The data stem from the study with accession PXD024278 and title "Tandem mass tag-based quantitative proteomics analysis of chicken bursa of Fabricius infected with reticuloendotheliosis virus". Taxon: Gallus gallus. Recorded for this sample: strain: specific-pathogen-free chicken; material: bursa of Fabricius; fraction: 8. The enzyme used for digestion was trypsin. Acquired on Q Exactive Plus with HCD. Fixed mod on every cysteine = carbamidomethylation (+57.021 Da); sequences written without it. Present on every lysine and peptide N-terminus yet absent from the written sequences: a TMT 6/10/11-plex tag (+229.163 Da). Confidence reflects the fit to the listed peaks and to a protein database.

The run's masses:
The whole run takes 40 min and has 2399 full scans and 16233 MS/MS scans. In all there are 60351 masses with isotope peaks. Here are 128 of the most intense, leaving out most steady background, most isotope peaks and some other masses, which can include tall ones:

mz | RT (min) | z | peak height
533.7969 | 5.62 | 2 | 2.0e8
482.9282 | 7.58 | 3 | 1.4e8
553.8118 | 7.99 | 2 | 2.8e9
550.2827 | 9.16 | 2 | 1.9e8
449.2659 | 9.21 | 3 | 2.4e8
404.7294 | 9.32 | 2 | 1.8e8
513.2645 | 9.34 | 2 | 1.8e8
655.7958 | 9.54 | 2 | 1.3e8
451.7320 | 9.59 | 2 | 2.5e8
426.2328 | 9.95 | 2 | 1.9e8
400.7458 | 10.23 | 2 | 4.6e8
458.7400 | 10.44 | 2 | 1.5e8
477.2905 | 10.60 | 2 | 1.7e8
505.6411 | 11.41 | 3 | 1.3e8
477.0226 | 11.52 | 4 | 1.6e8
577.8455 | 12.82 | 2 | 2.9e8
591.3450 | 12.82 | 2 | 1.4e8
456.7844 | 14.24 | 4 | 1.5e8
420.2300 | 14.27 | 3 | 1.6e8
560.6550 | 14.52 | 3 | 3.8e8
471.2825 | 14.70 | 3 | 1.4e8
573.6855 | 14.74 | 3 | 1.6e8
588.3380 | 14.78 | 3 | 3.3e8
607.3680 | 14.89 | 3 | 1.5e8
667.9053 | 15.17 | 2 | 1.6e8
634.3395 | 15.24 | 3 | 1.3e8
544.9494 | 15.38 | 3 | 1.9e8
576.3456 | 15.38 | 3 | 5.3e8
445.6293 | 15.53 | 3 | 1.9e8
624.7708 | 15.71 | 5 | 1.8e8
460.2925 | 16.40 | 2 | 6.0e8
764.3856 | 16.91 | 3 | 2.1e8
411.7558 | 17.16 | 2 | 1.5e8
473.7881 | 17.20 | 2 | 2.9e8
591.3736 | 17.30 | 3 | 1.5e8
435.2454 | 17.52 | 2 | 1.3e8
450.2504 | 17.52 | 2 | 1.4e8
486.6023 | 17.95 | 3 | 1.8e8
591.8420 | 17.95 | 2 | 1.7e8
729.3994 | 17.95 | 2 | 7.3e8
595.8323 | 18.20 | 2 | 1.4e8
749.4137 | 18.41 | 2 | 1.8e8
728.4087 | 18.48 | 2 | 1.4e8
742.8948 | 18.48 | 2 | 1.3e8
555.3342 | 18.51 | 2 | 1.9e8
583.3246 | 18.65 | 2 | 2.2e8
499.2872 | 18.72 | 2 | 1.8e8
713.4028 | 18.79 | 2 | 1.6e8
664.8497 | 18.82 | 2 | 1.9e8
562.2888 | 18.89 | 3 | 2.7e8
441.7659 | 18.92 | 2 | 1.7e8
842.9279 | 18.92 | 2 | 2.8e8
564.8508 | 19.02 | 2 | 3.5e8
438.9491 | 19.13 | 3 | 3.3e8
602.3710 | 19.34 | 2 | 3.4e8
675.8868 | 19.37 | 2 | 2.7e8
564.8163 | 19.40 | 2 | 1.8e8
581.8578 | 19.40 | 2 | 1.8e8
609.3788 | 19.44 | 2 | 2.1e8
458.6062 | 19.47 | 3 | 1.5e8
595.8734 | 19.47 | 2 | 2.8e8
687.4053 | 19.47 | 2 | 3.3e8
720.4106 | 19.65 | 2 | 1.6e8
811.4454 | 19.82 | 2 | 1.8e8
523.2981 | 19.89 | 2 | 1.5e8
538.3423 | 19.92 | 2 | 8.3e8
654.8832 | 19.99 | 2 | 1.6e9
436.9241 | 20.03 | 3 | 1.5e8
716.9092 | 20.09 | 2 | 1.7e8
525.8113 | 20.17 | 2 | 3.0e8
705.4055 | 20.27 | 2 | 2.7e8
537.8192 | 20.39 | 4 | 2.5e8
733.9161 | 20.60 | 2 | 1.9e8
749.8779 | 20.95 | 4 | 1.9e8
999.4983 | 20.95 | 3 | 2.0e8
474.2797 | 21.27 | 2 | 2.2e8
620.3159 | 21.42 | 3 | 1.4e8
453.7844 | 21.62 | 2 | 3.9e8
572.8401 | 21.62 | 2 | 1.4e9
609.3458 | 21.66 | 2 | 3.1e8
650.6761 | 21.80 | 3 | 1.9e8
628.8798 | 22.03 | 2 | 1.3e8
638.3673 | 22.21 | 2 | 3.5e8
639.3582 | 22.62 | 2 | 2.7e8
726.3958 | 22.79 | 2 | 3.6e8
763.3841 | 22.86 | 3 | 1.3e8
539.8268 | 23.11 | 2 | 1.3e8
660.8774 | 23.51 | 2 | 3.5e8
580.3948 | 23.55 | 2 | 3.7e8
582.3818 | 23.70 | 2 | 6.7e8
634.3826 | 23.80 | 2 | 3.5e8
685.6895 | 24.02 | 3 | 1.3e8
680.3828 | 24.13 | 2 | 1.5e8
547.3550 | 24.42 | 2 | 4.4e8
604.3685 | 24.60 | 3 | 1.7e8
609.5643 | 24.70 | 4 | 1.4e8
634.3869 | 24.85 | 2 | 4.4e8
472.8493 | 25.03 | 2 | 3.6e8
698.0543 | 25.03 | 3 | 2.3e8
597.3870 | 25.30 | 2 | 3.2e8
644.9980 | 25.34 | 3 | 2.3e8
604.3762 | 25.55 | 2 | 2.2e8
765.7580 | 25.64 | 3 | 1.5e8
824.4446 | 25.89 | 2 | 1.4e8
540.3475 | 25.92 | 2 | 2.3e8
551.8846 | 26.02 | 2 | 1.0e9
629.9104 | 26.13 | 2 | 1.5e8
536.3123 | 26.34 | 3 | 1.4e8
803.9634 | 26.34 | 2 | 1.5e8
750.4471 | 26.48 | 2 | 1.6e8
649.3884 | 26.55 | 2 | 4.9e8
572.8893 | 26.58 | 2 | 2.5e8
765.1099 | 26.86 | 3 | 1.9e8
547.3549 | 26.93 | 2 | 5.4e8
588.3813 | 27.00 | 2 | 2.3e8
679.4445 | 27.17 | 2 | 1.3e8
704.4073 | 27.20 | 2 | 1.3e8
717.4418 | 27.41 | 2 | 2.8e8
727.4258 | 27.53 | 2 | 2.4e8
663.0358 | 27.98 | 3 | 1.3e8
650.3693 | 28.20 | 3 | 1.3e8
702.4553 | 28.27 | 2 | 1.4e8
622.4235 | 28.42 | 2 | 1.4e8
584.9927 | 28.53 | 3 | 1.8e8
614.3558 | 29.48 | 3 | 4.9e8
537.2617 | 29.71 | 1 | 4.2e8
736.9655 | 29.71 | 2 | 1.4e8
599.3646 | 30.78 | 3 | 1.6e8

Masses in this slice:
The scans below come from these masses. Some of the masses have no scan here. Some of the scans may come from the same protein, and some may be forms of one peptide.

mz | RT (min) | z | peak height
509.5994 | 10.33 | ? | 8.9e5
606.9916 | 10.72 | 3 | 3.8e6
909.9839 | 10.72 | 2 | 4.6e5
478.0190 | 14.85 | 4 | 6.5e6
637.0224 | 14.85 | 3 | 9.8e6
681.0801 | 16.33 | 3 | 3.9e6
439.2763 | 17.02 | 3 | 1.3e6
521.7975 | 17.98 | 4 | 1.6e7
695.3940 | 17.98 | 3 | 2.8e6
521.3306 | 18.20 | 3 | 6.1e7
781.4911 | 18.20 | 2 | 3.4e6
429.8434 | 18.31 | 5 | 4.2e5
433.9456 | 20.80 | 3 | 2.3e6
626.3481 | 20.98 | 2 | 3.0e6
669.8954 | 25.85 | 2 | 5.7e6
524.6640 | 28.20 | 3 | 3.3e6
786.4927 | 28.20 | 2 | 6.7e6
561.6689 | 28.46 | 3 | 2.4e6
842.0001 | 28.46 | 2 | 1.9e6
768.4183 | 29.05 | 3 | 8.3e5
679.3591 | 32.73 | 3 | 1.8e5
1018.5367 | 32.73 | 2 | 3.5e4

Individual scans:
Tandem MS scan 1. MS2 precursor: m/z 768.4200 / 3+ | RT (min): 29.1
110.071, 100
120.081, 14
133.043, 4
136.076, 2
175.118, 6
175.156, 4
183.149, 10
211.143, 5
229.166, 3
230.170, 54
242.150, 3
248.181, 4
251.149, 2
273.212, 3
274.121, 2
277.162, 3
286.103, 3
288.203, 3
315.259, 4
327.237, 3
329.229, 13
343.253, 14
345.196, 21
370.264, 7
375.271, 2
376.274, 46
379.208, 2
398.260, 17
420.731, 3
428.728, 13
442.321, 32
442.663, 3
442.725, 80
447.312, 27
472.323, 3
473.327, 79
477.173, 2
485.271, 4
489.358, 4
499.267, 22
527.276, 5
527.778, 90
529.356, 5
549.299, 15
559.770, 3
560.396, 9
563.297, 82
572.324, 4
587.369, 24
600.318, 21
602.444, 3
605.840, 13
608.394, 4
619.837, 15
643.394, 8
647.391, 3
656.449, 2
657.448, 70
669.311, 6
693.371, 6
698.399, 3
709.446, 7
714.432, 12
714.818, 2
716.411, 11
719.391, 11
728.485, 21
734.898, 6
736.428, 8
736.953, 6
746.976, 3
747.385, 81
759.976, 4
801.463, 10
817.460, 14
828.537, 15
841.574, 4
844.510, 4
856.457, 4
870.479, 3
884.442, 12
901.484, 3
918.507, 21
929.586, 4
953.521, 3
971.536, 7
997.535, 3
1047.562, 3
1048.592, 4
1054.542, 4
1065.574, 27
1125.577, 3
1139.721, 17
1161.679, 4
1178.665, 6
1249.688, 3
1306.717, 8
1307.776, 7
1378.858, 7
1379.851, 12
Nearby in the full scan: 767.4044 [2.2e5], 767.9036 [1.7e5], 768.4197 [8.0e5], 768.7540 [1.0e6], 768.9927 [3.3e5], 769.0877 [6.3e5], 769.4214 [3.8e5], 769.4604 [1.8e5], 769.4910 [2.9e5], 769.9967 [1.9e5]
Proposed peptides: {"DPSAFHLGAIFTTENPK": 0.99}
What each peak is: [(376.27, "y1"), (473.33, "y2"), (587.37, "y3"), (716.41, "y4"), (817.46, "y5"), (918.51, "y6"), (1065.57, "y7"), (1178.67, "y8"), (1249.69, "y9"), (1306.72, "y10"), (345.20, "b1"), (600.32, "b4"), (747.39, "b5"), (884.44, "b6"), (442.73, "b6^2"), (997.54, "b7"), (499.27, "b7^2"), (1054.54, "b8"), (527.78, "b8^2"), (1125.58, "b9"), (563.30, "b9^2"), (619.84, "b10^2"), (693.37, "b11^2"), (698.40, "y4-H2O"), (901.48, "y6-NH3"), (1047.56, "y7-H2O"), (734.90, "b12-H2O^2"), (572.32, "a4"), (719.39, "a5"), (242.15, "int(LGA)"), (251.15, "int(HL)"), (379.21, "int(HLGA)"), (110.07, "immonium H"), (120.08, "immonium F"), (230.17, "intact tag")]

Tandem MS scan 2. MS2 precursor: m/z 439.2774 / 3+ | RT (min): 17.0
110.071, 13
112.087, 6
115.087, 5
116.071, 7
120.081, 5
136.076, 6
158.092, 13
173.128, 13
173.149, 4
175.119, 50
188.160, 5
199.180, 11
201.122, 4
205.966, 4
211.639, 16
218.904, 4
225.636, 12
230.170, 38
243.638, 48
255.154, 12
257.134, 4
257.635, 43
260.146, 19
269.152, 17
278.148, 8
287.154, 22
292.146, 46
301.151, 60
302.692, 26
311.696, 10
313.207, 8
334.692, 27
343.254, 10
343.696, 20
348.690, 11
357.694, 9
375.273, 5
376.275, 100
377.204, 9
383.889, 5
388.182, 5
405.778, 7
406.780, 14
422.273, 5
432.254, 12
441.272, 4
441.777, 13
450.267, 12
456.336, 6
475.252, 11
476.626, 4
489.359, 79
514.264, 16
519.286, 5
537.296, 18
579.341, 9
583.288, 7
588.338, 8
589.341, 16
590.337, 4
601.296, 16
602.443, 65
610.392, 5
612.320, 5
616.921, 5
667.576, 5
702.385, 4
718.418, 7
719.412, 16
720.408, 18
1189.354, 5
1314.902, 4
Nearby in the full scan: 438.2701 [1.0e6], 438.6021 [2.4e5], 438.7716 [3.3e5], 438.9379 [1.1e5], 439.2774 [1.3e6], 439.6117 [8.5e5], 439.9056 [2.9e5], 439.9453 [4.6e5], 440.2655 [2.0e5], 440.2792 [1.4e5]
Proposed peptides: {"M[Oxidation]HSILIK": 0.99}
What each peak is: [(376.28, "y1"), (489.36, "y2"), (602.44, "y3"), (377.20, "b1"), (514.26, "b2"), (257.64, "b2^2"), (601.30, "b3"), (301.15, "b3^2"), (357.69, "b4^2"), (450.27, "b2-CH4SO"), (537.30, "b3-CH4SO"), (583.29, "b3-H2O"), (292.15, "b3-H2O^2"), (348.69, "b4-H2O^2"), (173.13, "int(SI-CO)"), (201.12, "int(SI)"), (110.07, "immonium H"), (230.17, "intact tag")]

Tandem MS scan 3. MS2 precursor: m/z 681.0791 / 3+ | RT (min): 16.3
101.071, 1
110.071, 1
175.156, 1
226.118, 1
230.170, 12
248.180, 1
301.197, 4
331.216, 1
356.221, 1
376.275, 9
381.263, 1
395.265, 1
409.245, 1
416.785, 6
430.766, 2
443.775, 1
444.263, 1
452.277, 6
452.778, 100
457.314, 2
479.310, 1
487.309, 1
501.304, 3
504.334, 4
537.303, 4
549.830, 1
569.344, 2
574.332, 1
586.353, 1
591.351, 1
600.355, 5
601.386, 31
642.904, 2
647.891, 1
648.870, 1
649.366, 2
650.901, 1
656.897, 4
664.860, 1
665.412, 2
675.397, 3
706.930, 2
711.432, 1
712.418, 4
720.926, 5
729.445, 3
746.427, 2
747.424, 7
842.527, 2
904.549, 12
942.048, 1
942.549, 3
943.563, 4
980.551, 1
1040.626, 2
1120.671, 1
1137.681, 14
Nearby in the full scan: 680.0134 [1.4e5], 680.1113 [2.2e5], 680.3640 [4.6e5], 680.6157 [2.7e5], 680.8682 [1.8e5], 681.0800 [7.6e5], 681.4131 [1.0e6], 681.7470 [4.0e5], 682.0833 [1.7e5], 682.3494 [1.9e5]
Proposed peptides: {"TTKDPPTLQPQK": 0.99}
What each peak is: [(376.28, "y1"), (504.33, "y2"), (601.39, "y3"), (301.20, "y3^2"), (729.45, "y4"), (842.53, "y5"), (1040.63, "y7"), (1137.68, "y8"), (569.34, "y8^2"), (331.22, "b1"), (395.27, "b3^2"), (904.55, "b4"), (452.78, "b4^2"), (501.30, "b5^2"), (549.83, "b6^2"), (600.36, "b7^2"), (656.90, "b8^2"), (720.93, "b9^2"), (487.31, "y2-NH3"), (711.43, "y4-H2O"), (712.42, "y4-NH3"), (443.78, "b4-H2O^2"), (444.26, "b4-NH3^2"), (591.35, "b7-H2O^2"), (647.89, "b8-H2O^2"), (675.40, "p-NH3^3"), (226.12, "int(QP)"), (409.25, "int(PPTL)"), (537.30, "int(PPTLQ)"), (101.07, "immonium Q"), (230.17, "intact tag")]

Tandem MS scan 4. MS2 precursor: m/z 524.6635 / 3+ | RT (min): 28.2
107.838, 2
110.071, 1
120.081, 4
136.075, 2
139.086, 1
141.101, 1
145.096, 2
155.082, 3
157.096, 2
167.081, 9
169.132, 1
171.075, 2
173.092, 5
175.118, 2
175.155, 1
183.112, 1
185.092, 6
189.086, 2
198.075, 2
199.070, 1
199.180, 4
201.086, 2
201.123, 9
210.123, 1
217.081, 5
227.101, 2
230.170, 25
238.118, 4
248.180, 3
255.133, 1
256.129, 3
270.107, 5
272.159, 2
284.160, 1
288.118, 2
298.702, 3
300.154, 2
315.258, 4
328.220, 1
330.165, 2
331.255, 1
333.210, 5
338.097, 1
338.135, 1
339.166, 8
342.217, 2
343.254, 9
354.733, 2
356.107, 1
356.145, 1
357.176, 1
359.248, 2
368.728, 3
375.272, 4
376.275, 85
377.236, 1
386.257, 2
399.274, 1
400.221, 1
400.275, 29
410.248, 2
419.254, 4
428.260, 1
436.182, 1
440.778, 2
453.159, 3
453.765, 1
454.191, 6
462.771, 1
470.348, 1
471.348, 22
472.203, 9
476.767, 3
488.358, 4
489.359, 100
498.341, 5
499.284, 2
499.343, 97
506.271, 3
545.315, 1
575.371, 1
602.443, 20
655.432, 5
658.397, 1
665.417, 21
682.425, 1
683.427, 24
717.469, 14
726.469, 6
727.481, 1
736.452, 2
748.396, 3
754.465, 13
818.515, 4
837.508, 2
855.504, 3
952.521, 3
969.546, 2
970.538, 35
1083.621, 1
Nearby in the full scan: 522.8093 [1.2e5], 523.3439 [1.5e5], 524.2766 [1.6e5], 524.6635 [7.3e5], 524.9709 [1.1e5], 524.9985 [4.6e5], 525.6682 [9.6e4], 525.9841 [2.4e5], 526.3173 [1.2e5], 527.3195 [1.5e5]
Proposed peptides: {"IGVPSATDIIK": 0.99}
What each peak is: [(376.28, "y1"), (489.36, "y2"), (602.44, "y3"), (717.47, "y4"), (818.52, "y5"), (343.25, "b1"), (400.28, "b2"), (499.34, "b3"), (683.43, "b5"), (754.47, "b6"), (855.50, "b7"), (970.54, "b8"), (1083.62, "b9"), (359.25, "y1-NH3"), (665.42, "b5-H2O"), (736.45, "b6-H2O"), (837.51, "b7-H2O"), (952.52, "b8-H2O"), (315.26, "a1"), (471.35, "a3"), (655.43, "a5"), (726.47, "a6"), (145.10, "int(AT-CO)"), (155.08, "int(AT-H2O)"), (157.10, "int(GV)"), (167.08, "int(PS-H2O)"), (173.09, "int(AT)"), (185.09, "int(PS)"), (189.09, "int(TD-CO)"), (199.07, "int(TD-H2O)"), (217.08, "int(TD)"), (238.12, "int(PSA-H2O)"), (256.13, "int(PSA)"), (270.11, "int(ATD-H2O)"), (284.16, "int(VPS)"), (288.12, "int(ATD)"), (330.17, "int(TDI)"), (357.18, "int(PSAT)"), (472.20, "int(PSATD)"), (230.17, "intact tag")]

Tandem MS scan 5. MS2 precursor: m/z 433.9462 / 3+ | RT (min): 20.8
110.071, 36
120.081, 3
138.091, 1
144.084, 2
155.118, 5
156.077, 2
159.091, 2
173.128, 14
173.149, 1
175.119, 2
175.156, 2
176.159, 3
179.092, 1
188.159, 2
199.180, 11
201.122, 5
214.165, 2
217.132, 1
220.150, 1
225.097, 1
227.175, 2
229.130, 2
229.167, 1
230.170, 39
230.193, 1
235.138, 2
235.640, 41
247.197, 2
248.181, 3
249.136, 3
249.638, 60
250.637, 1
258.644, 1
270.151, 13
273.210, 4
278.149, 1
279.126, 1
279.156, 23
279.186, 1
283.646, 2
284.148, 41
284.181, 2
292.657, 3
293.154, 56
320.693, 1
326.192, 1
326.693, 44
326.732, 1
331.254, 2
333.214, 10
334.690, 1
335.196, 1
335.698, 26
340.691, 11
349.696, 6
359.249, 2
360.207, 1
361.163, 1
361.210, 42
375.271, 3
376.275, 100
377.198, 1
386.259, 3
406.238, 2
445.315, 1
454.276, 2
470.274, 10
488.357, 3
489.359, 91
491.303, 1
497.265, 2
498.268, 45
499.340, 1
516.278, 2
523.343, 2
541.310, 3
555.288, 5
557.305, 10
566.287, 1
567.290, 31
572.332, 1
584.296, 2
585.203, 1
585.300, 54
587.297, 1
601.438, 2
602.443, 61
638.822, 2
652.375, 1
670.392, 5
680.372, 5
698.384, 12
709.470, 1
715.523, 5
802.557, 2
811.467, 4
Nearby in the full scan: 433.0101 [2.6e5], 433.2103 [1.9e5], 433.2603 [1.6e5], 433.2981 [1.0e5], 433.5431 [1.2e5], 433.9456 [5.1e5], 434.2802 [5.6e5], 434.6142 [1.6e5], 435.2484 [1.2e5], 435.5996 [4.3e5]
Relative to scan 2, this peptide measures about 15.99 Da lighter. Recurring here: that scan's y1, y2 and y3. Shifted by that mass, divided by the ion's charge: that scan's b1 to 361.21, b2 to 498.27, b2^2 to 249.64, b3 to 585.30, b3^2 to 293.15.
Proposed peptides: {"MHSILIK": 0.99}
What each peak is: [(376.28, "y1"), (489.36, "y2"), (602.44, "y3"), (715.52, "y4"), (802.56, "y5"), (361.21, "b1"), (498.27, "b2"), (249.64, "b2^2"), (585.30, "b3"), (293.15, "b3^2"), (698.38, "b4"), (349.70, "b4^2"), (811.47, "b5"), (406.24, "b5^2"), (359.25, "y1-NH3"), (567.29, "b3-H2O"), (284.15, "b3-H2O^2"), (680.37, "b4-H2O"), (340.69, "b4-H2O^2"), (333.21, "a1"), (470.27, "a2"), (557.31, "a3"), (670.39, "a4"), (173.13, "int(SI-CO)"), (199.18, "int(IL-CO)"), (201.12, "int(SI)"), (225.10, "int(HS)"), (227.18, "int(IL)"), (110.07, "immonium H"), (230.17, "intact tag")]

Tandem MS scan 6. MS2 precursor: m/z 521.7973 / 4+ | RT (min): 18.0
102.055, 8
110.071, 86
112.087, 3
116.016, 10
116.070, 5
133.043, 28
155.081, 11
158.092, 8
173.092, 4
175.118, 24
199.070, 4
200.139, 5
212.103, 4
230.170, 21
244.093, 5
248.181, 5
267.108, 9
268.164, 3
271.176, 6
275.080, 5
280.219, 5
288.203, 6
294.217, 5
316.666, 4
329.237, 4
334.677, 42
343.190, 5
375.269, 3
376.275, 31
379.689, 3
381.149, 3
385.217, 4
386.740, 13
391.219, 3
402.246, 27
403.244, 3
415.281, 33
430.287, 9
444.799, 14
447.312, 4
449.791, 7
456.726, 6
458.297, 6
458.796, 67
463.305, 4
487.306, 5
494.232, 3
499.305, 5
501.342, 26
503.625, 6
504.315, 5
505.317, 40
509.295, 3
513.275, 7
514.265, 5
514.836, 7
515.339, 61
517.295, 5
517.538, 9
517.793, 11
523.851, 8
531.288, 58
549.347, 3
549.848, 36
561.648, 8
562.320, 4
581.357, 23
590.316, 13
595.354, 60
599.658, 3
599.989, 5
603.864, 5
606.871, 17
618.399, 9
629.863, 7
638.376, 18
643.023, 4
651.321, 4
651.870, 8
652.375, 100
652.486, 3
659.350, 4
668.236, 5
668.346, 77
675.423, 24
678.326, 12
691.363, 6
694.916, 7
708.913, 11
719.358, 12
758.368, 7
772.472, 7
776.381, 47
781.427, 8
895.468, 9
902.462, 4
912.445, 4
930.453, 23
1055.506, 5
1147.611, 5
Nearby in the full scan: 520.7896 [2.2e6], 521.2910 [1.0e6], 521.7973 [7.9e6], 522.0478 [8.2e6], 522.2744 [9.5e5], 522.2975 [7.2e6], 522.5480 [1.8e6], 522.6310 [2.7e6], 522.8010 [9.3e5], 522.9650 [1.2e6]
Proposed peptides: {"KLESLCNIHENIR": 0.99}
What each peak is: [(175.12, "y1"), (288.20, "y2"), (402.25, "y3"), (531.29, "y4"), (668.35, "y5"), (334.68, "y5^2"), (781.43, "y6"), (391.22, "y6^2"), (895.47, "y7"), (1055.51, "y8"), (294.22, "b1^2"), (415.28, "b3^2"), (458.80, "b4^2"), (515.34, "b5^2"), (595.35, "b6^2"), (652.38, "b7^2"), (708.91, "b8^2"), (561.65, "b10^3"), (599.66, "b11^3"), (158.09, "y1-NH3"), (271.18, "y2-NH3"), (385.22, "y3-NH3"), (513.28, "y4-H2O"), (514.27, "y4-NH3"), (651.32, "y5-NH3"), (449.79, "b4-H2O^2"), (517.30, "p-H2O^4"), (517.54, "p-NH3^4"), (244.09, "int(EN)"), (267.11, "int(HE)"), (275.08, "int(CN)"), (381.15, "int(HEN)"), (494.23, "int(NIHE)"), (102.06, "immonium E"), (110.07, "immonium H"), (112.09, "immonium R-NH3"), (133.04, "immonium C(cam)"), (230.17, "intact tag"), (517.79, "p-NH3^4+i"), (599.99, "b11^3+i")]

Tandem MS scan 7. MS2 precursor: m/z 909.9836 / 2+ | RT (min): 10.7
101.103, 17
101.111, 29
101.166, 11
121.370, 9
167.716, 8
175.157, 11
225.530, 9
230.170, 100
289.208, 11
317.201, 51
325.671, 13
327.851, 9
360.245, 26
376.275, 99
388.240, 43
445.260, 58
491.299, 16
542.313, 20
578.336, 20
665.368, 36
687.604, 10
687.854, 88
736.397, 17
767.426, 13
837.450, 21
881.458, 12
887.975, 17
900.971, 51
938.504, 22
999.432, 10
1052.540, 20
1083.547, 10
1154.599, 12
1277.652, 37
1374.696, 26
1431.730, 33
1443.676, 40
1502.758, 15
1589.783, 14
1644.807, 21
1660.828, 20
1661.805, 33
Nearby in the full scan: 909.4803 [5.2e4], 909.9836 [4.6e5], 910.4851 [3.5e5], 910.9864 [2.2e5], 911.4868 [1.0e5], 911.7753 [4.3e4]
Proposed peptides: {"SAGPPQNTTASSDK": 0.99}
What each peak is: [(376.28, "y1"), (491.30, "y2"), (578.34, "y3"), (665.37, "y4"), (736.40, "y5"), (837.45, "y6"), (938.50, "y7"), (1052.54, "y8"), (1277.65, "y10"), (1374.70, "y11"), (687.85, "y11^2"), (1431.73, "y12"), (1502.76, "y13"), (317.20, "b1"), (388.24, "b2"), (445.26, "b3"), (542.31, "b4"), (767.43, "b6"), (881.46, "b7"), (1083.55, "b9"), (1154.60, "b10"), (1443.68, "b13"), (289.21, "a1"), (360.25, "a2"), (900.97, "p-H2O^2"), (230.17, "intact tag")]

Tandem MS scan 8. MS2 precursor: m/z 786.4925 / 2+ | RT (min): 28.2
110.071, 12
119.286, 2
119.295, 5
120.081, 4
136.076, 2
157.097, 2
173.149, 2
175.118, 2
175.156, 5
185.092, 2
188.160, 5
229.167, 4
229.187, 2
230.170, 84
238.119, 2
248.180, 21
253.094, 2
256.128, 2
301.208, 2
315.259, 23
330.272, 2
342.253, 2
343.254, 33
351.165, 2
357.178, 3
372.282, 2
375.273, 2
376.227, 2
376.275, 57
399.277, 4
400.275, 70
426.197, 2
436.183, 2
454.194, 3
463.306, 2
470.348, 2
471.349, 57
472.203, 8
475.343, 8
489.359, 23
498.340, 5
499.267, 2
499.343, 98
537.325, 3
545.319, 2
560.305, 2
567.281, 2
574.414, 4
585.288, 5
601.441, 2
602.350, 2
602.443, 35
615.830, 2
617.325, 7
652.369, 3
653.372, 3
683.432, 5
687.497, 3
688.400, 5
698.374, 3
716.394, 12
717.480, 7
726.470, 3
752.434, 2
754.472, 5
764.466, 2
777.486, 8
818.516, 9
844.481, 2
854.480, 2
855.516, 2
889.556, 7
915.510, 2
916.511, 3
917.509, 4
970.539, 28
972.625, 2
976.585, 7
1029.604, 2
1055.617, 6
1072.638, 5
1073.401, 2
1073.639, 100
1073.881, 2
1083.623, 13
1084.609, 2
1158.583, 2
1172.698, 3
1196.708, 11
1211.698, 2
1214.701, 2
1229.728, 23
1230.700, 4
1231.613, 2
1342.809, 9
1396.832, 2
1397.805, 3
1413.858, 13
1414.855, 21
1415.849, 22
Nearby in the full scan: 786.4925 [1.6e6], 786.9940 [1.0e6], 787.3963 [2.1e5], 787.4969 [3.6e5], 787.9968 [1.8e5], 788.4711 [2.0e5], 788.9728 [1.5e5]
Same neutral mass as scan 4, at another charge and at about the same time. Recurring here: scan 4's b5, b7, b8, b9, y1, y2, y3 and y5.
Proposed peptides: {"IGVPSATDIIK": 0.99}
What each peak is: [(376.28, "y1"), (489.36, "y2"), (602.44, "y3"), (818.52, "y5"), (889.56, "y6"), (976.59, "y7"), (1073.64, "y8"), (537.33, "y8^2"), (1172.70, "y9"), (1229.73, "y10"), (343.25, "b1"), (400.28, "b2"), (499.34, "b3"), (683.43, "b5"), (855.52, "b7"), (970.54, "b8"), (1083.62, "b9"), (1196.71, "b10"), (315.26, "a1"), (372.28, "a2"), (471.35, "a3"), (777.49, "p-H2O^2"), (157.10, "int(GV)"), (185.09, "int(PS)"), (238.12, "int(PSA-H2O)"), (256.13, "int(PSA)"), (357.18, "int(PSAT)"), (472.20, "int(PSATD)"), (585.29, "int(PSATDI)"), (230.17, "intact tag")]

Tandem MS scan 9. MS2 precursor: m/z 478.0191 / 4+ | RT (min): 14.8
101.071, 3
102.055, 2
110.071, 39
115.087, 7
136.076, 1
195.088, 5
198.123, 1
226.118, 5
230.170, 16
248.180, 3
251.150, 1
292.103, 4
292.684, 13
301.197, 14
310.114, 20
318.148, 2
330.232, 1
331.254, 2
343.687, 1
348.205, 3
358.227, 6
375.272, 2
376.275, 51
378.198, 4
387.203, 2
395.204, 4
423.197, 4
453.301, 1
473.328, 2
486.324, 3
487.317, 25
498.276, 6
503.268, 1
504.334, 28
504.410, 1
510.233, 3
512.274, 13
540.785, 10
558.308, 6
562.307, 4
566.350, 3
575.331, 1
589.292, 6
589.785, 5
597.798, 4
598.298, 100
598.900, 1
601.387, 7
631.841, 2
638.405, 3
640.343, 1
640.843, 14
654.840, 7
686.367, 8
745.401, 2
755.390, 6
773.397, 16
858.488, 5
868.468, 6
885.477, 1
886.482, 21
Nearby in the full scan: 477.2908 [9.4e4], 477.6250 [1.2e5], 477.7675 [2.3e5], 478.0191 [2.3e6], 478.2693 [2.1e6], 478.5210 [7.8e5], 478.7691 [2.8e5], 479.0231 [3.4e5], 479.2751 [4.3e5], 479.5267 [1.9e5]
Proposed peptides: {"QEAQSLHGDIPQK": 0.99}
What each peak is: [(376.28, "y1"), (504.33, "y2"), (601.39, "y3"), (301.20, "y3^2"), (358.23, "b1"), (558.31, "b3"), (686.37, "b4"), (773.40, "b5"), (886.48, "b6"), (512.27, "b7^2"), (540.79, "b8^2"), (598.30, "b9^2"), (654.84, "b10^2"), (486.32, "y2-H2O"), (292.68, "y3-NH3^2"), (755.39, "b5-H2O"), (868.47, "b6-H2O"), (503.27, "b7-H2O^2"), (589.29, "b9-H2O^2"), (589.79, "b9-NH3^2"), (330.23, "a1"), (745.40, "a5"), (858.49, "a6"), (195.09, "int(HG)"), (198.12, "int(PQ-CO)"), (226.12, "int(PQ)"), (251.15, "int(LH)"), (310.11, "int(HGD)"), (395.20, "int(SLHG)"), (423.20, "int(LHGD)"), (101.07, "immonium Q"), (102.06, "immonium E"), (110.07, "immonium H"), (230.17, "intact tag")]

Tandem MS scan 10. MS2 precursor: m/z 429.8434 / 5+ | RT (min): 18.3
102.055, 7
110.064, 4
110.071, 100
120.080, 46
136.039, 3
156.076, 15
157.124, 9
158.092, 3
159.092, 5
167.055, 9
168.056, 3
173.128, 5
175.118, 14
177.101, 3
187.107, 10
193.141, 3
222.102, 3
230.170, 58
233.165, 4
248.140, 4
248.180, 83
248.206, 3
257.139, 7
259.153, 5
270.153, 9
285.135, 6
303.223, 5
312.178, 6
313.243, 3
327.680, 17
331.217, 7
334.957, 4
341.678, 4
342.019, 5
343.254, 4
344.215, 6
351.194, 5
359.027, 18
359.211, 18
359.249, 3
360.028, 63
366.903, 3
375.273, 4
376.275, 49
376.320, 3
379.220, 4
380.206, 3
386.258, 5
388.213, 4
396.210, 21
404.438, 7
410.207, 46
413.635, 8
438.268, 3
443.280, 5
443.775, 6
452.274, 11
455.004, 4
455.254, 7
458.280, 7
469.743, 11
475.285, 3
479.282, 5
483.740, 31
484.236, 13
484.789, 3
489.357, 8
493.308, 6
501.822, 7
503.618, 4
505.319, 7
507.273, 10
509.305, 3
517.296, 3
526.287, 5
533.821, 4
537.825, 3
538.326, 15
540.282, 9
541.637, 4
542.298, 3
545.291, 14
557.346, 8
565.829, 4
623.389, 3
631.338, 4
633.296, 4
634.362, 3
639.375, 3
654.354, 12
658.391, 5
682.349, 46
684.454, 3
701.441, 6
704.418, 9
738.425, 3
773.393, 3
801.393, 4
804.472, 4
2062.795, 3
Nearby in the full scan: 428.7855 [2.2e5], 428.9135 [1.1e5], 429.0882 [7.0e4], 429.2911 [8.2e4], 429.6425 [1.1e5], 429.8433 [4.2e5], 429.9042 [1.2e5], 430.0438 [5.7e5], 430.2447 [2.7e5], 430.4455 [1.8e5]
Proposed peptides: none found

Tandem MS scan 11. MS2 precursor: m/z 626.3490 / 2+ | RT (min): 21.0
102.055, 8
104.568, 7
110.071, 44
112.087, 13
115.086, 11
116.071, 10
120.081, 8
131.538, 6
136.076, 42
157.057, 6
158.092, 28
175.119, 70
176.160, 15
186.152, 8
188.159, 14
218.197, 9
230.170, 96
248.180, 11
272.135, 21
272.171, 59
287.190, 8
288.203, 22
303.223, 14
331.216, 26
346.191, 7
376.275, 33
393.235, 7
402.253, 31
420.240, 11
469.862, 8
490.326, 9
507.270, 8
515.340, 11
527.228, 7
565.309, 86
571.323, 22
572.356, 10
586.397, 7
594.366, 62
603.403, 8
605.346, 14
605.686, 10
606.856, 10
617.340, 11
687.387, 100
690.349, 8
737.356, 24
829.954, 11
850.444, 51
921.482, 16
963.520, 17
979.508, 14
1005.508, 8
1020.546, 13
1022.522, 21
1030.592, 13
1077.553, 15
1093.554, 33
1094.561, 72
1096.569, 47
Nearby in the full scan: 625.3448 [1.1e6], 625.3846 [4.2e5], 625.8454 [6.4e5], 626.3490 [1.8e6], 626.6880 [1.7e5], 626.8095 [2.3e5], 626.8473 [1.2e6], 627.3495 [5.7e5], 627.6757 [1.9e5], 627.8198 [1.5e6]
Proposed peptides: {"TAIGDYLGGR": 0.99}
What each peak is: [(175.12, "y1"), (565.31, "y5"), (737.36, "y7"), (921.48, "y9"), (331.22, "b1"), (402.25, "b2"), (515.34, "b3"), (572.36, "b4"), (687.39, "b5"), (850.44, "b6"), (963.52, "b7"), (1020.55, "b8"), (158.09, "y1-NH3"), (272.14, "y3-NH3"), (303.22, "a1"), (617.34, "p-H2O^2"), (112.09, "immonium R-NH3"), (136.08, "immonium Y"), (230.17, "intact tag")]

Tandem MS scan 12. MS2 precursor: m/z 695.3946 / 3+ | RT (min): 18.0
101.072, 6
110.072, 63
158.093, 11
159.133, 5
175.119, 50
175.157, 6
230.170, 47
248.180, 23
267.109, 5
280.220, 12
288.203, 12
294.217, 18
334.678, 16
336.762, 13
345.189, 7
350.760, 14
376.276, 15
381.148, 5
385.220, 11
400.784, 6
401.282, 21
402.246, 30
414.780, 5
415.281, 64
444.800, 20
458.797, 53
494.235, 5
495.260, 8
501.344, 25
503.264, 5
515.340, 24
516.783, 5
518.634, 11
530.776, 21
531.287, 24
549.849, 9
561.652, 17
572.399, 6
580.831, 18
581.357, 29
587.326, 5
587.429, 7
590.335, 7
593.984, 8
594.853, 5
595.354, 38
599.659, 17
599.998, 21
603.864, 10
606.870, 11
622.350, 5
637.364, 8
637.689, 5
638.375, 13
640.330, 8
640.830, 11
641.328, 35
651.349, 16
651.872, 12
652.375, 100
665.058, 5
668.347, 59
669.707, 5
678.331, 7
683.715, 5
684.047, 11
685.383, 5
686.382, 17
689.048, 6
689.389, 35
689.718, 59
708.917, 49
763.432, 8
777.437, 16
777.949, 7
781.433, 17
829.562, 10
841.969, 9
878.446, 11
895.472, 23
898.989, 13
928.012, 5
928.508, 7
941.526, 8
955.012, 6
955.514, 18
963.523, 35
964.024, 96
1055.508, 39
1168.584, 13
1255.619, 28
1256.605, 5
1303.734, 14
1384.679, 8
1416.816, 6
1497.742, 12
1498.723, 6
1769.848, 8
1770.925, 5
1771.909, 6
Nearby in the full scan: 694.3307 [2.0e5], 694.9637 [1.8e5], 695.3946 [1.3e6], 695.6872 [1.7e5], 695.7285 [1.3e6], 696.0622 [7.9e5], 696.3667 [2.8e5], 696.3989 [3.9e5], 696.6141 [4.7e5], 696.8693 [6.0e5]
The same neutral mass as scan 6, in a different charge state and at about the same time. Shared peaks include that scan's y2, y3, y4, y5, y5^2, y6, y7 and y8.
Proposed peptides: {"KLESLCNIHENIR": 0.99}
What each peak is: [(175.12, "y1"), (288.20, "y2"), (402.25, "y3"), (531.29, "y4"), (668.35, "y5"), (334.68, "y5^2"), (781.43, "y6"), (895.47, "y7"), (1055.51, "y8"), (1168.58, "y9"), (1255.62, "y10"), (1497.74, "y12"), (587.43, "b1"), (294.22, "b1^2"), (350.76, "b2^2"), (829.56, "b3"), (415.28, "b3^2"), (458.80, "b4^2"), (515.34, "b5^2"), (595.35, "b6^2"), (1303.73, "b7"), (652.38, "b7^2"), (1416.82, "b8"), (708.92, "b8^2"), (841.97, "b10^2"), (898.99, "b11^2"), (158.09, "y1-NH3"), (385.22, "y3-NH3"), (878.45, "y7-NH3"), (689.39, "p-H2O^3"), (689.72, "p-NH3^3"), (267.11, "int(HE)"), (381.15, "int(HEN)"), (494.24, "int(NIHE)"), (110.07, "immonium H"), (230.17, "intact tag")]

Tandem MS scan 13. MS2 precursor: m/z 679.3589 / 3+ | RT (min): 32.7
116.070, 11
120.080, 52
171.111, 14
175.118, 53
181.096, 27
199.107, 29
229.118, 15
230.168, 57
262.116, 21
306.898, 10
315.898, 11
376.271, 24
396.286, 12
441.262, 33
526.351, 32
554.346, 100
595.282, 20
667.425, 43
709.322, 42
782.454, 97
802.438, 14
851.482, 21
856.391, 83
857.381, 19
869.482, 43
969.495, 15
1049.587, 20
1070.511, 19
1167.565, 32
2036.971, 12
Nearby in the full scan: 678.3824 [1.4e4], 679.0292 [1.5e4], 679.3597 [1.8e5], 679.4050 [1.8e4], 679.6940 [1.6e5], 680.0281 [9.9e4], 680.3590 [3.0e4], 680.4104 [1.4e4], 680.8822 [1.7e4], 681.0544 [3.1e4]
Proposed peptides: {"GPGLLDSPTIFNFSADR": 0.99}
What each peak is: [(175.12, "y1"), (181.10, "y3^2"), (595.28, "y5"), (709.32, "y6"), (856.39, "y7"), (969.50, "y8"), (1070.51, "y9"), (1167.57, "y10"), (441.26, "b3"), (554.35, "b4"), (667.43, "b5"), (782.45, "b6"), (869.48, "b7"), (851.48, "b7-H2O"), (1049.59, "b9-H2O"), (526.35, "a4"), (171.11, "int(GL)"), (199.11, "int(PT)"), (229.12, "int(LD)"), (262.12, "int(FN)"), (120.08, "immonium F"), (230.17, "intact tag")]

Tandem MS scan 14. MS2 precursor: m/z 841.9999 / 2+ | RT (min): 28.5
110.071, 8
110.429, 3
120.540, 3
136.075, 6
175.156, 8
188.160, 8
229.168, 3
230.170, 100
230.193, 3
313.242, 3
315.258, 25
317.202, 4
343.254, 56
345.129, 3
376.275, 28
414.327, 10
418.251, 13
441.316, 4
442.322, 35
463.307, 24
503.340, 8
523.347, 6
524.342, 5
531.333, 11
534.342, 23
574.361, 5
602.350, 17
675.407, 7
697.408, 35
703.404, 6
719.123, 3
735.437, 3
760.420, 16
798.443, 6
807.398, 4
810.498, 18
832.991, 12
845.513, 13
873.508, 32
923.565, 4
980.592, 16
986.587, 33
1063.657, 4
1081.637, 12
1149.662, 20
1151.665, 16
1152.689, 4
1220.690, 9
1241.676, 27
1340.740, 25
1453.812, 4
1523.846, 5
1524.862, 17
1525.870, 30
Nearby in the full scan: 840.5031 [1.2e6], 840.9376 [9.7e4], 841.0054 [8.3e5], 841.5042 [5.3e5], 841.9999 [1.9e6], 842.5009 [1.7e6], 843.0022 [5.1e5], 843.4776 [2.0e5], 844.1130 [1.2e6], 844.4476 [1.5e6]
Proposed peptides: {"LVCTGLIYASK": 0.99}
What each peak is: [(376.28, "y1"), (463.31, "y2"), (534.34, "y3"), (697.41, "y4"), (810.50, "y5"), (923.57, "y6"), (980.59, "y7"), (1081.64, "y8"), (1241.68, "y9"), (1340.74, "y10"), (343.25, "b1"), (442.32, "b2"), (602.35, "b3"), (703.40, "b4"), (760.42, "b5"), (873.51, "b6"), (986.59, "b7"), (1149.66, "b8"), (1220.69, "b9"), (315.26, "a1"), (414.33, "a2"), (574.36, "a3"), (675.41, "a4"), (845.51, "a6"), (832.99, "p-H2O^2"), (136.08, "immonium Y"), (230.17, "intact tag")]

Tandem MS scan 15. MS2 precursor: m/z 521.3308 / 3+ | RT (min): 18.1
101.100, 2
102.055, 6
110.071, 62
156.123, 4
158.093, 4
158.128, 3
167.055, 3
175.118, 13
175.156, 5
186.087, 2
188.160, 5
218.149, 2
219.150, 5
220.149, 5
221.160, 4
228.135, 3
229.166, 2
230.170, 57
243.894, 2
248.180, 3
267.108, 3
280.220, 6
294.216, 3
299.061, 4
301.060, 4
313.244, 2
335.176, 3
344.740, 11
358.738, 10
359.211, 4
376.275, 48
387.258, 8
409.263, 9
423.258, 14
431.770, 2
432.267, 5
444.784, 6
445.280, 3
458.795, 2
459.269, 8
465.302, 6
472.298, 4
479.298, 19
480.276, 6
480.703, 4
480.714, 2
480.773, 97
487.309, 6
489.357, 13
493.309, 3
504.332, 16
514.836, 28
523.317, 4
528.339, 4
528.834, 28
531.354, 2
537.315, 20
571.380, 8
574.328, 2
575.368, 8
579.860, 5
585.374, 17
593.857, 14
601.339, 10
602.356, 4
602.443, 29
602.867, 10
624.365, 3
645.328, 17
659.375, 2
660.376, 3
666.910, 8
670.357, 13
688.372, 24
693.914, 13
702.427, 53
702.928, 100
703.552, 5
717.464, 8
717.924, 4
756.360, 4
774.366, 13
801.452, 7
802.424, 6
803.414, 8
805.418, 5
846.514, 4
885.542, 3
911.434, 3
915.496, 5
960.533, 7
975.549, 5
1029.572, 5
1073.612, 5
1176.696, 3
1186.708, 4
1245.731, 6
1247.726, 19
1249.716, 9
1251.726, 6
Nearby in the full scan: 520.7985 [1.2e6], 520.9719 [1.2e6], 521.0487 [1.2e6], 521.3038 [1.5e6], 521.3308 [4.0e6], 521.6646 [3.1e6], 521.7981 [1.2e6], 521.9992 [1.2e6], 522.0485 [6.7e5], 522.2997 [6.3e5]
Proposed peptides: {"KEEDLLK": 0.99}
What each peak is: [(376.28, "y1"), (489.36, "y2"), (602.44, "y3"), (717.46, "y4"), (846.51, "y5"), (975.55, "y6"), (294.22, "b1^2"), (358.74, "b2^2"), (423.26, "b3^2"), (960.53, "b4"), (480.77, "b4^2"), (1073.61, "b5"), (537.32, "b5^2"), (1186.71, "b6"), (593.86, "b6^2"), (102.06, "immonium E"), (230.17, "intact tag")]

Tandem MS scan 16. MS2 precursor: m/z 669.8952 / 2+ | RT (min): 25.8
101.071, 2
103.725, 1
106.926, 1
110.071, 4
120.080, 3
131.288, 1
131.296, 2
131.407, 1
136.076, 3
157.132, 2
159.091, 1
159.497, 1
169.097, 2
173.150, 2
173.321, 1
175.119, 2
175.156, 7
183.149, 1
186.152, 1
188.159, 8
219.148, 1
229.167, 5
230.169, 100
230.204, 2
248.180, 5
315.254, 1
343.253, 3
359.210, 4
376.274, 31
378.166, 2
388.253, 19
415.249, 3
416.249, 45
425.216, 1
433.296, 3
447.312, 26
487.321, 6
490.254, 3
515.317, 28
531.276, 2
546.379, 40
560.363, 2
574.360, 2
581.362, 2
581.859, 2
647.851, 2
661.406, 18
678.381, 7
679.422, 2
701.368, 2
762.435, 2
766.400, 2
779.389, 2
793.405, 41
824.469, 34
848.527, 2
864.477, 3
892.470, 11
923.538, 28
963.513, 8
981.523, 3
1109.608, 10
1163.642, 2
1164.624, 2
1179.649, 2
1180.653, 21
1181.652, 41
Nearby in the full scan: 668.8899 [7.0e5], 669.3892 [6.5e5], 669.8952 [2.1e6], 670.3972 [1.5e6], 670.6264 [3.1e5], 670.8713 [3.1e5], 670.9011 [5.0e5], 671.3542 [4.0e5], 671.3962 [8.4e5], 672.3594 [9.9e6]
Proposed peptides: {"WVYDVAK": 0.99}
What each peak is: [(376.27, "y1"), (447.31, "y2"), (546.38, "y3"), (661.41, "y4"), (824.47, "y5"), (923.54, "y6"), (416.25, "b1"), (515.32, "b2"), (678.38, "b3"), (793.41, "b4"), (892.47, "b5"), (963.51, "b6"), (388.25, "a1"), (487.32, "a2"), (864.48, "a5"), (378.17, "int(VYD)"), (136.08, "immonium Y"), (159.09, "immonium W"), (230.17, "intact tag")]

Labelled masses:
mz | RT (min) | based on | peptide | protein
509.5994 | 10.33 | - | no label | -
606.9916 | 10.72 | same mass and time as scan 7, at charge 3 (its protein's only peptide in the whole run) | SAGPPQNTTASSDK | ARFGAP1 (rests on one peptide)
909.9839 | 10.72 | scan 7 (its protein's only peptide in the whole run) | SAGPPQNTTASSDK | ARFGAP1 (rests on one peptide)
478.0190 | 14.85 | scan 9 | QEAQSLHGDIPQK | Nucleolar RNA helicase 2 (A0A8V0ZTR5)
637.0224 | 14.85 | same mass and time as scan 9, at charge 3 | QEAQSLHGDIPQK | Nucleolar RNA helicase 2 (A0A8V0ZTR5)
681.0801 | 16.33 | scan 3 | TTKDPPTLQPQK | LARP4B
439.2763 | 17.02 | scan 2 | M[Oxidation]HSILIK | COPA
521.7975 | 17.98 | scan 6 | KLESLCNIHENIR | COPA
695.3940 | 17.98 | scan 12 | KLESLCNIHENIR | COPA
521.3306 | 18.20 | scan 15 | KEEDLLK | Nucleolar RNA helicase 2 (A0A8V0ZTR5)
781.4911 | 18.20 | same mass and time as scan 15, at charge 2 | KEEDLLK | Nucleolar RNA helicase 2 (A0A8V0ZTR5)
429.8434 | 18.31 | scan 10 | no label | -
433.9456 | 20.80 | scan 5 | MHSILIK | COPA
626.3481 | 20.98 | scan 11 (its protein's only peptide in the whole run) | TAIGDYLGGR | CYTH4 (rests on one peptide)
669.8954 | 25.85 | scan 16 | WVYDVAK | Nucleolar RNA helicase 2 (A0A8V0ZTR5)
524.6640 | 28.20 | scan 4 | IGVPSATDIIK | Nucleolar RNA helicase 2 (A0A8V0ZTR5)
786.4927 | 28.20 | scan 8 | IGVPSATDIIK | Nucleolar RNA helicase 2 (A0A8V0ZTR5)
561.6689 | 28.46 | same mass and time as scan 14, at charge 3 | LVCTGLIYASK | PCYOX1
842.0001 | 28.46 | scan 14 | LVCTGLIYASK | PCYOX1
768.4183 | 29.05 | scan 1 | DPSAFHLGAIFTTENPK | PCYOX1
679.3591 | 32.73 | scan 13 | GPGLLDSPTIFNFSADR | LARP4B
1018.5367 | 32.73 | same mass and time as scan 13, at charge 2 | GPGLLDSPTIFNFSADR | LARP4B

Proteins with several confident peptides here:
- Scans 1 and 14: 2 peptides of Prenylcysteine oxidase 1 (PCYOX1, A0A8V0Z6I7). These scans cover residues 253-263 and 358-374 of its 502 residues.
- Scans 2, 5, 6 and 12: 2 peptides of Coatomer subunit alpha (COPA, H9L3L2). These scans cover residues 432-438 and 517-529 of its 1224 residues.
- Scans 3 and 13: 2 peptides of La ribonucleoprotein 4B (LARP4B, A0A8V0XS45). These scans cover residues 1529-1545 and 1760-1771 of its 1839 residues.
- Scans 4, 8, 9, 15 and 16: 4 peptides of Nucleolar RNA helicase 2 (LOC423693, A0A8V0ZTR5). These scans cover residues 316-322, 397-409, 479-485 and 498-508 of its 686 residues.